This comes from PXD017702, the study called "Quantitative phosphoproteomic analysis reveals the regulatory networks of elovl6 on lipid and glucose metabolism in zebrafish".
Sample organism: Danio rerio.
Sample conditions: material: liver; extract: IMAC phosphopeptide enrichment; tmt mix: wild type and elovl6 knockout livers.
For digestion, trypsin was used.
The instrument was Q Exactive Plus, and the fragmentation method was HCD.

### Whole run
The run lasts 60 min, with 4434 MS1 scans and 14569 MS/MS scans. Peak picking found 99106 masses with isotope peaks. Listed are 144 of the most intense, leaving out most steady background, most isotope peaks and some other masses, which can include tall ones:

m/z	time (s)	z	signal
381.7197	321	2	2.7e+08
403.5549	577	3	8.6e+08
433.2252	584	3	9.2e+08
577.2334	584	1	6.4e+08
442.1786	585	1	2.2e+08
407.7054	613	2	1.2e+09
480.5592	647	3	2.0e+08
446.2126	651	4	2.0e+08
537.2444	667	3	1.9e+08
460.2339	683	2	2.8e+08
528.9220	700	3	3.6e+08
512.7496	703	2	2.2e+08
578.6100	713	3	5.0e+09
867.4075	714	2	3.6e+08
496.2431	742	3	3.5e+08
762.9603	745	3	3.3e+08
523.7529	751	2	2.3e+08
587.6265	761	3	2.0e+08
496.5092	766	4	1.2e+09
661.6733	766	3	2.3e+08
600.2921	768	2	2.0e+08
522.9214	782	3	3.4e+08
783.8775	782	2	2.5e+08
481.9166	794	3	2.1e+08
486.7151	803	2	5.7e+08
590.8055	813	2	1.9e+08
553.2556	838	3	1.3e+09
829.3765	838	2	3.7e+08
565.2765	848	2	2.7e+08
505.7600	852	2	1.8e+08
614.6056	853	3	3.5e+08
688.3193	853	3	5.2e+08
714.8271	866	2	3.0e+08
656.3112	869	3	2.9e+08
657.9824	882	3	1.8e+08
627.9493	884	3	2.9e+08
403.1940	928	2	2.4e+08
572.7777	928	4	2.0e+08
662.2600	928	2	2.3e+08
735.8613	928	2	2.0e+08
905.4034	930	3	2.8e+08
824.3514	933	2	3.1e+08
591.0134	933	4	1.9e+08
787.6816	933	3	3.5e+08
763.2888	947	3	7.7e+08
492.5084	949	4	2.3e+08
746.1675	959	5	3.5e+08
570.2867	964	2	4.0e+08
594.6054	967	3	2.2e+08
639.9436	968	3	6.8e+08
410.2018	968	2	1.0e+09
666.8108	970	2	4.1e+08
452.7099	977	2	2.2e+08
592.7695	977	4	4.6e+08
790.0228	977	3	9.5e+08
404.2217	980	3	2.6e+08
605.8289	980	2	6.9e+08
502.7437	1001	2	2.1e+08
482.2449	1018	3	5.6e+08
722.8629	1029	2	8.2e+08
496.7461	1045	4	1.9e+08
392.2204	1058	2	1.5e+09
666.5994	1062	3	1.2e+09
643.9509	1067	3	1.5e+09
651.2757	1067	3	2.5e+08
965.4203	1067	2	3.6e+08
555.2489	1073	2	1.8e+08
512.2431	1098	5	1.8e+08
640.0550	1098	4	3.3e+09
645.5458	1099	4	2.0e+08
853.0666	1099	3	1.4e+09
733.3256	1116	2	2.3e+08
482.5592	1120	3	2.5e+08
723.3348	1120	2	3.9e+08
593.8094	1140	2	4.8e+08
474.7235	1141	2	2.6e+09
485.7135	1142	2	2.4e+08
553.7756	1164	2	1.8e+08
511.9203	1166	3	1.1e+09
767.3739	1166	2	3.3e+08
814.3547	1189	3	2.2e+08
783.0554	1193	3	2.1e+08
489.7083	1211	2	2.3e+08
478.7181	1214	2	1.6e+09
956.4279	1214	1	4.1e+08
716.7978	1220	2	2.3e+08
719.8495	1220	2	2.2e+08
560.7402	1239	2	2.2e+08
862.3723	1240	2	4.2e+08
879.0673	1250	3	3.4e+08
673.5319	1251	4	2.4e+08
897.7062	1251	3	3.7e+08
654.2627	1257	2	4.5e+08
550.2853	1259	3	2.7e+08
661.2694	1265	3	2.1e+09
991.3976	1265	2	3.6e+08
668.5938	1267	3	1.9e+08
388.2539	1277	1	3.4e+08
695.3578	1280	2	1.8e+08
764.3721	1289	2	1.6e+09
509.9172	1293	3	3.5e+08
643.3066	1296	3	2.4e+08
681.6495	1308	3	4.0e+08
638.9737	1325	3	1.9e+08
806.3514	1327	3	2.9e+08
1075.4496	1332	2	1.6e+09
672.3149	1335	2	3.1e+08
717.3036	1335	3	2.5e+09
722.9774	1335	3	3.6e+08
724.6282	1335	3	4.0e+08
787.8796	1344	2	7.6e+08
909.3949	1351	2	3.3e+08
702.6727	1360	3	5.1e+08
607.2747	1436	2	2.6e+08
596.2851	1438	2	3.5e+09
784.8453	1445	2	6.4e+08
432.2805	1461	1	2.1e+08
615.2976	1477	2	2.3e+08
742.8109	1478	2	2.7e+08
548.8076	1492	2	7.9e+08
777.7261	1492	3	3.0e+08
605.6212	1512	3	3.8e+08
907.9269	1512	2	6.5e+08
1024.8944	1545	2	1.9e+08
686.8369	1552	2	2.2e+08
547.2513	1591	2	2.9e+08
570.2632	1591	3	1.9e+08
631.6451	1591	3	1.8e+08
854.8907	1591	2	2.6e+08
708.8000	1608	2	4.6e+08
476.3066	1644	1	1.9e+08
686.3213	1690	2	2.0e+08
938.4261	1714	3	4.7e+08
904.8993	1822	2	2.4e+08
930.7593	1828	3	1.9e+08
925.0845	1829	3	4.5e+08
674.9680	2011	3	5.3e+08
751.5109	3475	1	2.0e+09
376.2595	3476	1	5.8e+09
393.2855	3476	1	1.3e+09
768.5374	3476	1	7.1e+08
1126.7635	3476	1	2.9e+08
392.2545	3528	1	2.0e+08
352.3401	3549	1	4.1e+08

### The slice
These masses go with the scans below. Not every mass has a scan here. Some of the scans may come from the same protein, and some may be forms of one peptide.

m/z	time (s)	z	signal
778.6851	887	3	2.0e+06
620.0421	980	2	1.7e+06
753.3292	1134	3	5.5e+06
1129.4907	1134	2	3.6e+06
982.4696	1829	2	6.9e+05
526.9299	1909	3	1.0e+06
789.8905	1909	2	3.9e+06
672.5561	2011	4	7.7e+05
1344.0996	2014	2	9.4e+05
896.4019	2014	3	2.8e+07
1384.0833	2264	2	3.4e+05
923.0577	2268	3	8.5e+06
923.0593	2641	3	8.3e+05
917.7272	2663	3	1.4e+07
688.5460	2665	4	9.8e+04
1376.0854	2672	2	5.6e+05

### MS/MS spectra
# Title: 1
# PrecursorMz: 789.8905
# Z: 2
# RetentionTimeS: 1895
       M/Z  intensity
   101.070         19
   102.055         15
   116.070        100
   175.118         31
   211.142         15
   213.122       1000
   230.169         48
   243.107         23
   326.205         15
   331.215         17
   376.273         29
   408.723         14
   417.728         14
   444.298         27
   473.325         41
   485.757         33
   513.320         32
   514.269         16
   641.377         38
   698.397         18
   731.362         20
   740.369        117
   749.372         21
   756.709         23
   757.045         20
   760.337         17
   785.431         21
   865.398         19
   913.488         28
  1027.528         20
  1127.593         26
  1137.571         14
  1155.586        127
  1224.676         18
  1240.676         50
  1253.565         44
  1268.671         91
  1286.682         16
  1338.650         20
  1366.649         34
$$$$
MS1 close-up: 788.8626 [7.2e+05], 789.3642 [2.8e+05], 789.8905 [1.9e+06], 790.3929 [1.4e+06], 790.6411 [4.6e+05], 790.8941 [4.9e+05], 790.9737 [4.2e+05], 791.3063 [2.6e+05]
Sequences that fit:
1. [TMT6plex]-TLS[Phospho]QGSQGGQLPP (probable)
Peak labels: y1+ at 116.070; y2+ at 213.122; y3+ at 326.205; b1+ at 331.215; b2+ at 444.298; b10+ at 1253.565; b11+ at 1366.649; b3-H3PO4+ at 513.320; b4-H3PO4+ at 641.377; b5-H3PO4+ at 698.397; b6-H3PO4+ at 785.431; b6-H2O+ at 865.398; b7-H3PO4+ at 913.488; b9-H3PO4+ at 1027.528; b10-H3PO4+ at 1155.586; b11-H3PO4+ at 1268.671; a11+ at 1338.650; internal-LP at 211.142; internal-QGG at 243.107; immonium Q at 101.070; whole tag at 230.169

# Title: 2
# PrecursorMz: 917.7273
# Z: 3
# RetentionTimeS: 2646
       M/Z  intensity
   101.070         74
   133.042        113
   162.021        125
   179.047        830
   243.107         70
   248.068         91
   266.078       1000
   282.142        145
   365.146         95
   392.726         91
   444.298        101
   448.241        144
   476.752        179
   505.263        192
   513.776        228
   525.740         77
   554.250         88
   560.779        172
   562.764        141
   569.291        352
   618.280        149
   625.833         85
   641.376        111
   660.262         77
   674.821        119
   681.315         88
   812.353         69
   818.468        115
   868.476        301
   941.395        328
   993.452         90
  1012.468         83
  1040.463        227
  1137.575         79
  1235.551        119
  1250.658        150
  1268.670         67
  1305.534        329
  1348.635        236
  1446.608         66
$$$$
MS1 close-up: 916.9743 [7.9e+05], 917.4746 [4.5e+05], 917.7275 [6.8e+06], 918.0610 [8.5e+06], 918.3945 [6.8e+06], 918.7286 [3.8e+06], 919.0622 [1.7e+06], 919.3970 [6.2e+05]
Sequences that fit:
1. [TMT6plex]-TLS[Phospho]QGS[Phospho]QGGQLPPSPSNTMEVSC[Carbamidomethyl] (probable)
Peak labels: y1+ at 179.047; y2+ at 266.078; y3+ at 365.146; y12+ at 1305.534; b2+ at 444.298; b11+ at 1446.608; y2-H2O+ at 248.068; b4-H3PO4+ at 641.376; b7-H3PO4+ at 993.452; b10-H3PO4+ at 1235.551; b11-H3PO4+ at 1348.635; internal-QGG at 243.107; internal-PPS at 282.142; internal-PSNTME at 660.262; immonium Q at 101.070; immonium C(cam) at 133.042

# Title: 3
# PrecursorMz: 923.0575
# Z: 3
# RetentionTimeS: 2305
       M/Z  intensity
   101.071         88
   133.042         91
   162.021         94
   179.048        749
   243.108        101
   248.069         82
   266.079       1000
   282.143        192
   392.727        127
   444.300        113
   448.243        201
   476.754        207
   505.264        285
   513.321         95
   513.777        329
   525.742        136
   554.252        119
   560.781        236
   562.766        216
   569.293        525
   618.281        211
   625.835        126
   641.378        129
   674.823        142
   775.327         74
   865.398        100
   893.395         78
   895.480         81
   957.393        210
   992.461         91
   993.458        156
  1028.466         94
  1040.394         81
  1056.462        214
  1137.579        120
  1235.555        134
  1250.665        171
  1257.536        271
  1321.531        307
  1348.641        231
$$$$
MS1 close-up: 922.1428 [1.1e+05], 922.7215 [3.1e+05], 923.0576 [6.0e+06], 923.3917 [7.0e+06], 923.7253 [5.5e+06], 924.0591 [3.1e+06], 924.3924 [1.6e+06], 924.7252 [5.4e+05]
Compared with scan 2, this peptide measures about 15.99 Da heavier. Recurring here: scan 2's b2+, y1+ and y2+. Moved by the same mass: scan 2's y12+ to 1321.531.
Sequences that fit:
1. [TMT6plex]-TLS[Phospho]QGS[Phospho]QGGQLPPSPSNTM[Oxidation]EVSC[Carbamidomethyl] (probable)
Peak labels: y1+ at 179.048; y2+ at 266.079; y9+ at 1040.394; y12+ at 1321.531; b2+ at 444.300; y2-H2O+ at 248.069; y12-CH4SO+ at 1257.536; b3-H3PO4+ at 513.321; b4-H3PO4+ at 641.378; b6-H3PO4+ at 865.398; b7-H3PO4+ at 993.458; b10-H3PO4+ at 1235.555; b11-H3PO4+ at 1348.641; internal-QGG at 243.108; internal-PPS at 282.143; immonium Q at 101.071; immonium C(cam) at 133.042

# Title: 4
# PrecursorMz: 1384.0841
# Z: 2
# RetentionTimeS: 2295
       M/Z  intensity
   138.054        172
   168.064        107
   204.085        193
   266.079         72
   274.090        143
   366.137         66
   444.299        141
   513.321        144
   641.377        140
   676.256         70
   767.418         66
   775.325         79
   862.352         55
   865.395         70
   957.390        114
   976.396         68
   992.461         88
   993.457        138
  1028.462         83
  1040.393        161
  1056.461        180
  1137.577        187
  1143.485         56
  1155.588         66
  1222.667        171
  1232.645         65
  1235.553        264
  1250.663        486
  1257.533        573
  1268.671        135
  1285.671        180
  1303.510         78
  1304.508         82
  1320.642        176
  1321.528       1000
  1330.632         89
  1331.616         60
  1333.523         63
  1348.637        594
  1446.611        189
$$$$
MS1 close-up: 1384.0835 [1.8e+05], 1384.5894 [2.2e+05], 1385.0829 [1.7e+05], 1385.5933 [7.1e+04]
The same neutral mass as scan 3, at another charge and at about the same time. Recurring here: that scan's b2+, y2+, y9+ and y12+.
Sequences that fit:
1. [TMT6plex]-TLS[Phospho]QGS[Phospho]QGGQLPPSPSNTM[Oxidation]EVSC[Carbamidomethyl] (probable)
Peak labels: y2+ at 266.079; y9+ at 1040.393; y12+ at 1321.528; b2+ at 444.299; b10+ at 1333.523; b11+ at 1446.611; y9-CH4SO+ at 976.396; y12-CH4SO+ at 1257.533; y12-H2O+ at 1303.510; y12-NH3+ at 1304.508; b3-H3PO4+ at 513.321; b4-H3PO4+ at 641.377; b6-H3PO4+ at 865.395; b7-H3PO4+ at 993.457; b10-H3PO4+ at 1235.553; b11-H3PO4+ at 1348.637; internal-PSNTM[Oxidation]E at 676.256

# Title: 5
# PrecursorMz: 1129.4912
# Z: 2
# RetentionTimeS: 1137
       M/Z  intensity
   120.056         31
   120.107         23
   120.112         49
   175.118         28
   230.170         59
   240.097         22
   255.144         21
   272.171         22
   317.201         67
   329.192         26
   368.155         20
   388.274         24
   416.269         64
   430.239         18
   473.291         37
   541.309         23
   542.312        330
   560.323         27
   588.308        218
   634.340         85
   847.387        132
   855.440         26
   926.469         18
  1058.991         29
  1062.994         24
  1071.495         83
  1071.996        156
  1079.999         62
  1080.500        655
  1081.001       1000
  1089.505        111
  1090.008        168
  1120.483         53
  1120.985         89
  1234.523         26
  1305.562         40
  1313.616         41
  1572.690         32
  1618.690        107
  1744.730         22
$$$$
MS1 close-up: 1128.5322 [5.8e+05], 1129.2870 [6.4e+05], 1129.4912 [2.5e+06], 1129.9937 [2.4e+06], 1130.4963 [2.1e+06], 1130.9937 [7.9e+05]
Sequences that fit:
1. [TMT6plex]-SVGS[Phospho]PSEAGSQDSGDGTTGPR (probable)
2. [TMT6plex]-SVGSPS[Phospho]EAGSQDSGDGTTGPR (outside chance)
Peak labels (best match): y1+ at 175.118; y2+ at 272.171; y3+ at 329.192; y4+ at 430.239; y6+ at 588.308; y9+ at 847.387; y13+ at 1234.523; y14+ at 1305.562; y17+ at 1618.690; b1+ at 317.201; b2+ at 416.269; b3+ at 473.291; y2-NH3+ at 255.144; y19-H3PO4+ at 1744.730; b4-H3PO4+ at 542.312; b7-H3PO4+ at 855.440; b8-H3PO4+ at 926.469; b12-H3PO4+ at 1313.616; b15-H3PO4+ at 1572.690; a2+ at 388.274; p-H3PO4++ at 1080.500; p-H2O++ at 1120.483; p-NH3++ at 1120.985; whole tag at 230.170; p-H3PO4++ isotope at 1081.001

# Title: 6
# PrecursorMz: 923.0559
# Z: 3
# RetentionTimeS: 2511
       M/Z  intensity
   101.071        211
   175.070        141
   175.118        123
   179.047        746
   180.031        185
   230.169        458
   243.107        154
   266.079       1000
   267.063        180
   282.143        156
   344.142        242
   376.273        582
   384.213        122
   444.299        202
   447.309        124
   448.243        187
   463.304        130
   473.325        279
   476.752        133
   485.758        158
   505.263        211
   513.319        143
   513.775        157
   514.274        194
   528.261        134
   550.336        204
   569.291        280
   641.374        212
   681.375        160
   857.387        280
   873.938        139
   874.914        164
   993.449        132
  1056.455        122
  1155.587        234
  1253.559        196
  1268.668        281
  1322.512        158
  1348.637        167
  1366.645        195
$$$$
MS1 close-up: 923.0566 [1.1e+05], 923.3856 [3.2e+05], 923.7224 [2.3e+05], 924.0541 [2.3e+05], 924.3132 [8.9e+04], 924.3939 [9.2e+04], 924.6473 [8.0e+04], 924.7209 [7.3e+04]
The same precursor as scan 3, but 3 min later. A modification may sit on another residue here, which would move the fragments between the two sites. The peaks in common include that scan's b2+, y1+ and y2+.
Sequences that fit:
1. [TMT6plex]-TLS[Phospho]QGSQGGQLPPS[Phospho]PSNTM[Oxidation]EVSC[Carbamidomethyl] (uncertain)
2. [TMT6plex]-TLS[Phospho]QGSQGGQLPPSPS[Phospho]NTM[Oxidation]EVSC[Carbamidomethyl] (outside chance)
3. [TMT6plex]-TLSQGS[Phospho]QGGQLPPS[Phospho]PSNTM[Oxidation]EVSC[Carbamidomethyl] (outside chance)
4. [TMT6plex]-TLS[Phospho]QGSQGGQLPPSPSNT[Phospho]M[Oxidation]EVSC[Carbamidomethyl] (outside chance)
Peak labels (best match): y1+ at 179.047; y2+ at 266.079; b2+ at 444.299; b10+ at 1253.559; b11+ at 1366.645; b3-H3PO4+ at 513.319; b4-H3PO4+ at 641.374; b7-H2O+ at 993.449; b10-H3PO4+ at 1155.587; b11-H3PO4+ at 1268.668; b11-H2O+ at 1348.637; internal-QGG at 243.107; immonium Q at 101.071; whole tag at 230.169

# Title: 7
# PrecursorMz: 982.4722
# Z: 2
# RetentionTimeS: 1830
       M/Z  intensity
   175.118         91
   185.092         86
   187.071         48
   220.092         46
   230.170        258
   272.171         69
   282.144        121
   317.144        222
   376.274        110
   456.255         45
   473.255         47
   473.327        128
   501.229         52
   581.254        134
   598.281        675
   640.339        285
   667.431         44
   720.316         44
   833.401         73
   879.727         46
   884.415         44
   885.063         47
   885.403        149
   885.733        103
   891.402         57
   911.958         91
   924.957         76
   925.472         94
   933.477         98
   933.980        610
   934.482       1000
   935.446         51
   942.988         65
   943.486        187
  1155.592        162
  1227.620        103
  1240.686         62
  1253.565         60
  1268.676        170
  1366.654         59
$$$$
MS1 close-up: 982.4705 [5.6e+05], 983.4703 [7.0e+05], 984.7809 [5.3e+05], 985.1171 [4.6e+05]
Against scan 1, the neutral mass is about 385.16 Da heavier. Shared peaks include scan 1's b10+ and b11+. Shifted by that mass: that scan's y1+ to 501.229 (y5+ here), y2+ to 598.281 (y6+ here).
Sequences that fit:
1. [TMT6plex]-TLSQGS[Phospho]QGGQLPPSPSN (favoured)
2. [TMT6plex]-TLS[Phospho]QGSQGGQLPPSPSN (outside chance)
Peak labels (best match): y2+ at 220.092; y3+ at 317.144; y5+ at 501.229; y6+ at 598.281; b10+ at 1253.565; b11+ at 1366.654; y6-NH3+ at 581.254; y10-H2O+ at 935.446; b10-H3PO4+ at 1155.592; b11-H3PO4+ at 1268.676; p-H3PO4++ at 933.477; internal-PPS at 282.144; whole tag at 230.170

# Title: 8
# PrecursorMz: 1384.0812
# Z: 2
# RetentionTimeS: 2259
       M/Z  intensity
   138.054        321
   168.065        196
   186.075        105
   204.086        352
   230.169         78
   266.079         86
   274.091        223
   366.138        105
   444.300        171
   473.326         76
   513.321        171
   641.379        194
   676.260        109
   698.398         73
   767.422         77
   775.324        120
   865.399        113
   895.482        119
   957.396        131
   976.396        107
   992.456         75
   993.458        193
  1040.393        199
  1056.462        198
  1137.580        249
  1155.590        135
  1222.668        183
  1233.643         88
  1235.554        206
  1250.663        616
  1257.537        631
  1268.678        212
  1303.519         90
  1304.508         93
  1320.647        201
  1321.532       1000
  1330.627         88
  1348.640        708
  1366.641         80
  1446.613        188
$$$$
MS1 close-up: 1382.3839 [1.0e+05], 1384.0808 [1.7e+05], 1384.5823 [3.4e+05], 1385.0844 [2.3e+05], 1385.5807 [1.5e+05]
The same neutral mass as scan 3, at another charge. The peaks in common include scan 3's b2+, y2+, y9+ and y12+.
Sequences that fit:
1. [TMT6plex]-TLS[Phospho]QGS[Phospho]QGGQLPPSPSNTM[Oxidation]EVSC[Carbamidomethyl] (probable)
Peak labels: y2+ at 266.079; y9+ at 1040.393; y12+ at 1321.532; b2+ at 444.300; b11+ at 1446.613; y9-CH4SO+ at 976.396; y12-CH4SO+ at 1257.537; y12-H2O+ at 1303.519; y12-NH3+ at 1304.508; b3-H3PO4+ at 513.321; b4-H3PO4+ at 641.379; b5-H3PO4+ at 698.398; b6-H3PO4+ at 865.399; b7-H3PO4+ at 993.458; b10-H3PO4+ at 1235.554; b11-H3PO4+ at 1348.640; internal-PSNTM[Oxidation]E at 676.260; whole tag at 230.169

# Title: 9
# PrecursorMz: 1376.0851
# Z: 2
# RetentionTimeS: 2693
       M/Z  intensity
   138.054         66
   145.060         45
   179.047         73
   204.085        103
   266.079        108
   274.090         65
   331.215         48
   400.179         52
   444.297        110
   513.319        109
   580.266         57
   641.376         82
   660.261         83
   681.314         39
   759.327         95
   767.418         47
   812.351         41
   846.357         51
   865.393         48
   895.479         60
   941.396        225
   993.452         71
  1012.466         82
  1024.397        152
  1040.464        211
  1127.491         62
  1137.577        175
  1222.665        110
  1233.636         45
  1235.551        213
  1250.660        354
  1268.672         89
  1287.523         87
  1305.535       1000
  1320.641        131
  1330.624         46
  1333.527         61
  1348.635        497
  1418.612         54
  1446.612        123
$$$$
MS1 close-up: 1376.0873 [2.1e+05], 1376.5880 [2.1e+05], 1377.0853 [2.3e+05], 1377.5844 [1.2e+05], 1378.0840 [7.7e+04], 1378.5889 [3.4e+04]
The same neutral mass as scan 2, at another charge. Shared peaks include scan 2's b2+, b11+, y1+, y2+ and y12+.
Sequences that fit:
1. [TMT6plex]-TLS[Phospho]QGS[Phospho]QGGQLPPSPSNTMEVSC[Carbamidomethyl] (secure)
Peak labels: y1+ at 179.047; y2+ at 266.079; y9+ at 1024.397; y12+ at 1305.535; y13+ at 1418.612; b1+ at 331.215; b2+ at 444.297; b10+ at 1333.527; b11+ at 1446.612; y12-H2O+ at 1287.523; b3-H3PO4+ at 513.319; b4-H3PO4+ at 641.376; b6-H3PO4+ at 865.393; b7-H3PO4+ at 993.452; b10-H3PO4+ at 1235.551; b11-H3PO4+ at 1348.635; internal-PSNT at 400.179; internal-PPSPSN at 580.266; internal-PSNTME at 660.261

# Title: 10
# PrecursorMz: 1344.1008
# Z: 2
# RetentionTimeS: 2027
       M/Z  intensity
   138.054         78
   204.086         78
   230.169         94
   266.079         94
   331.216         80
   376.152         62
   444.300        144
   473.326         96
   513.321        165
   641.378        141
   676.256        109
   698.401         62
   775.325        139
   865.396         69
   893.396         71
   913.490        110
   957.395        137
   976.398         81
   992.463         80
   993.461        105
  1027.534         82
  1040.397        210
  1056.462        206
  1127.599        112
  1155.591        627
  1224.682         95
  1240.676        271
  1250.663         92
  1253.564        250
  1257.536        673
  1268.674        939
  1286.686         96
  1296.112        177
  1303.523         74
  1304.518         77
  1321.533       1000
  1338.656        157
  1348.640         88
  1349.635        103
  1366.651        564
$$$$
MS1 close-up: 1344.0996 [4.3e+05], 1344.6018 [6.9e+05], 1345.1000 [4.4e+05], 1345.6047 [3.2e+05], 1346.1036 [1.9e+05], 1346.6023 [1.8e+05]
Against scan 8, the neutral mass is about 79.96 Da lighter. Shared peaks include scan 8's b2+, y2+, y9+ and y12+. Shifted by that mass: that scan's b11+ to 1366.651.
Sequences that fit:
1. [TMT6plex]-TLS[Phospho]QGSQGGQLPPSPSNTM[Oxidation]EVSC[Carbamidomethyl] (secure)
Peak labels: y2+ at 266.079; y9+ at 1040.397; y12+ at 1321.533; b1+ at 331.216; b2+ at 444.300; b10+ at 1253.564; b11+ at 1366.651; y9-CH4SO+ at 976.398; y12-CH4SO+ at 1257.536; y12-H2O+ at 1303.523; y12-NH3+ at 1304.518; b3-H3PO4+ at 513.321; b4-H3PO4+ at 641.378; b5-H3PO4+ at 698.401; b6-H2O+ at 865.396; b7-H3PO4+ at 913.490; b7-H2O+ at 993.461; b9-H3PO4+ at 1027.534; b10-H3PO4+ at 1155.591; b11-H3PO4+ at 1268.674; b11-H2O+ at 1348.640; b11-NH3+ at 1349.635; a11+ at 1338.656; internal-M[Oxidation]EV at 376.152; internal-PSNTM[Oxidation]E at 676.256; whole tag at 230.169

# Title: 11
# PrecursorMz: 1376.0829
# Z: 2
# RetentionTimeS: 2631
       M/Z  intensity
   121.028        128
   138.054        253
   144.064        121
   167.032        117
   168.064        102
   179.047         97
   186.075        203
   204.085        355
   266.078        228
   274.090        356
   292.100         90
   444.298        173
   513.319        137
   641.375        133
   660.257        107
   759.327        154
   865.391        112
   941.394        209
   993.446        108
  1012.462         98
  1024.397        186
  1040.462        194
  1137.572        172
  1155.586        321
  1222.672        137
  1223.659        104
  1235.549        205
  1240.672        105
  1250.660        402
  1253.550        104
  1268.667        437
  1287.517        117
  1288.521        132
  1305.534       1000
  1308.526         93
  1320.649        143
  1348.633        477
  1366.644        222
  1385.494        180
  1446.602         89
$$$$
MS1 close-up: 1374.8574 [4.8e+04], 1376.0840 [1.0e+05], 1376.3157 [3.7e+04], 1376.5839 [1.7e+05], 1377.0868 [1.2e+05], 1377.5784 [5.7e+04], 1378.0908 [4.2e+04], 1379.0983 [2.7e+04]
Same precursor as scan 9. A modification may sit on another residue here, which would move the fragments between the two sites. The peaks in common include scan 9's b2+, y1+, y2+ and y9+.
Sequences that fit:
1. [TMT6plex]-TLS[Phospho]QGSQGGQLPPS[Phospho]PSNTMEVSC[Carbamidomethyl] (probable)
Peak labels: y1+ at 179.047; y2+ at 266.078; y9+ at 1024.397; y12+ at 1385.494; b2+ at 444.298; b10+ at 1253.550; b11+ at 1366.644; y12-H3PO4+ at 1287.517; b3-H3PO4+ at 513.319; b4-H3PO4+ at 641.375; b6-H2O+ at 865.391; b7-H2O+ at 993.446; b10-H3PO4+ at 1155.586; b10-H2O+ at 1235.549; b11-H3PO4+ at 1268.667; b11-H2O+ at 1348.633; internal-PSNTME at 660.257; y12-H3PO4+ isotope at 1288.521

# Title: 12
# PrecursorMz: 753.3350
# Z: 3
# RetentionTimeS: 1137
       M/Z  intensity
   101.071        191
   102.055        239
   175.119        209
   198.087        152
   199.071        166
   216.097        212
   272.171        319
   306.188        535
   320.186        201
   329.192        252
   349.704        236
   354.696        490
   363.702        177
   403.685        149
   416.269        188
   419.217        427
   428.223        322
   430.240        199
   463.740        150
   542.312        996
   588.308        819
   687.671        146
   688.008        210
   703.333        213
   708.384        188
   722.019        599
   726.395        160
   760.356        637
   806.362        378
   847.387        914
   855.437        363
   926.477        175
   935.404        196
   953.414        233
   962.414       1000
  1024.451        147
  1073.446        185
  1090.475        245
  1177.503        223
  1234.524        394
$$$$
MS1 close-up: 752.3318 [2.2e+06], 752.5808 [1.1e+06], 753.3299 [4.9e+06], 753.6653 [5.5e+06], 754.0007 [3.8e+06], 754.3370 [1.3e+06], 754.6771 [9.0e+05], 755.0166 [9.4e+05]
Same neutral mass as scan 5, in a different charge state and at about the same time. The peaks in common include scan 5's b2+, y1+, y2+, y3+, y4+, y6+, y9+ and y13+.
Sequences that fit:
1. [TMT6plex]-SVGS[Phospho]PSEAGSQDSGDGTTGPR (probable)
Peak labels: y1+ at 175.119; y2+ at 272.171; y3+ at 329.192; y4+ at 430.240; y6+ at 588.308; y7+ at 703.333; y8+ at 760.356; y9+ at 847.387; y10+ at 962.414; y11+ at 1090.475; y12+ at 1177.503; y13+ at 1234.524; b2+ at 416.269; b7+ at 953.414; b8+ at 1024.451; y11-NH3+ at 1073.446; b4-H3PO4+ at 542.312; b6-H3PO4+ at 726.395; b6-H2O+ at 806.362; b7-H3PO4+ at 855.437; b7-H2O+ at 935.404; b8-H3PO4+ at 926.477; internal-SQ-H2O at 198.087; internal-SQ at 216.097; immonium Q at 101.071; immonium E at 102.055

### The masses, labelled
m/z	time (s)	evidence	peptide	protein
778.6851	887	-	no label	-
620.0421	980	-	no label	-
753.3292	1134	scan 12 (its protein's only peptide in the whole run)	[TMT6plex]-SVGS[Phospho]PSEAGSQDSGDGTTGPR	dync1i2a (rests on one peptide)
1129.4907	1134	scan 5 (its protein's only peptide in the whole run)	[TMT6plex]-SVGS[Phospho]PSEAGSQDSGDGTTGPR (site uncertain)	dync1i2a (rests on one peptide)
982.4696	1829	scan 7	[TMT6plex]-TLSQGS[Phospho]QGGQLPPSPSN (site uncertain)	ndrg2
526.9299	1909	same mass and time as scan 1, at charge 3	[TMT6plex]-TLS[Phospho]QGSQGGQLPP	ndrg2
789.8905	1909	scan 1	[TMT6plex]-TLS[Phospho]QGSQGGQLPP	ndrg2
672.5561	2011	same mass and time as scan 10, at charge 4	[TMT6plex]-TLS[Phospho]QGSQGGQLPPSPSNTM[Oxidation]EVSC[Carbamidomethyl]	ndrg2
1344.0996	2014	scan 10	[TMT6plex]-TLS[Phospho]QGSQGGQLPPSPSNTM[Oxidation]EVSC[Carbamidomethyl]	ndrg2
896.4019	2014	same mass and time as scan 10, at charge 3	[TMT6plex]-TLS[Phospho]QGSQGGQLPPSPSNTM[Oxidation]EVSC[Carbamidomethyl]	ndrg2
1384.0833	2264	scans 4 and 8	[TMT6plex]-TLS[Phospho]QGS[Phospho]QGGQLPPSPSNTM[Oxidation]EVSC[Carbamidomethyl]	ndrg2
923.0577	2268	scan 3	[TMT6plex]-TLS[Phospho]QGS[Phospho]QGGQLPPSPSNTM[Oxidation]EVSC[Carbamidomethyl]	ndrg2
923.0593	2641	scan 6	[TMT6plex]-TLS[Phospho]QGSQGGQLPPS[Phospho]PSNTM[Oxidation]EVSC[Carbamidomethyl] (site uncertain)	ndrg2
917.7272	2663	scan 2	[TMT6plex]-TLS[Phospho]QGS[Phospho]QGGQLPPSPSNTMEVSC[Carbamidomethyl]	ndrg2
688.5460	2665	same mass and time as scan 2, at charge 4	[TMT6plex]-TLS[Phospho]QGS[Phospho]QGGQLPPSPSNTMEVSC[Carbamidomethyl]	ndrg2
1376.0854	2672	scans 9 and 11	[TMT6plex]-TLS[Phospho]QGS[Phospho]QGGQLPPSPSNTMEVSC[Carbamidomethyl]	ndrg2

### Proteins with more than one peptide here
- Scans 1, 2, 3, 4, 6, 7, 8, 9, 10 and 11: 3 peptides of Protein NDRG2 (ndrg2, Q5PR98). These scans cover residues 346-368 of its 368 residues.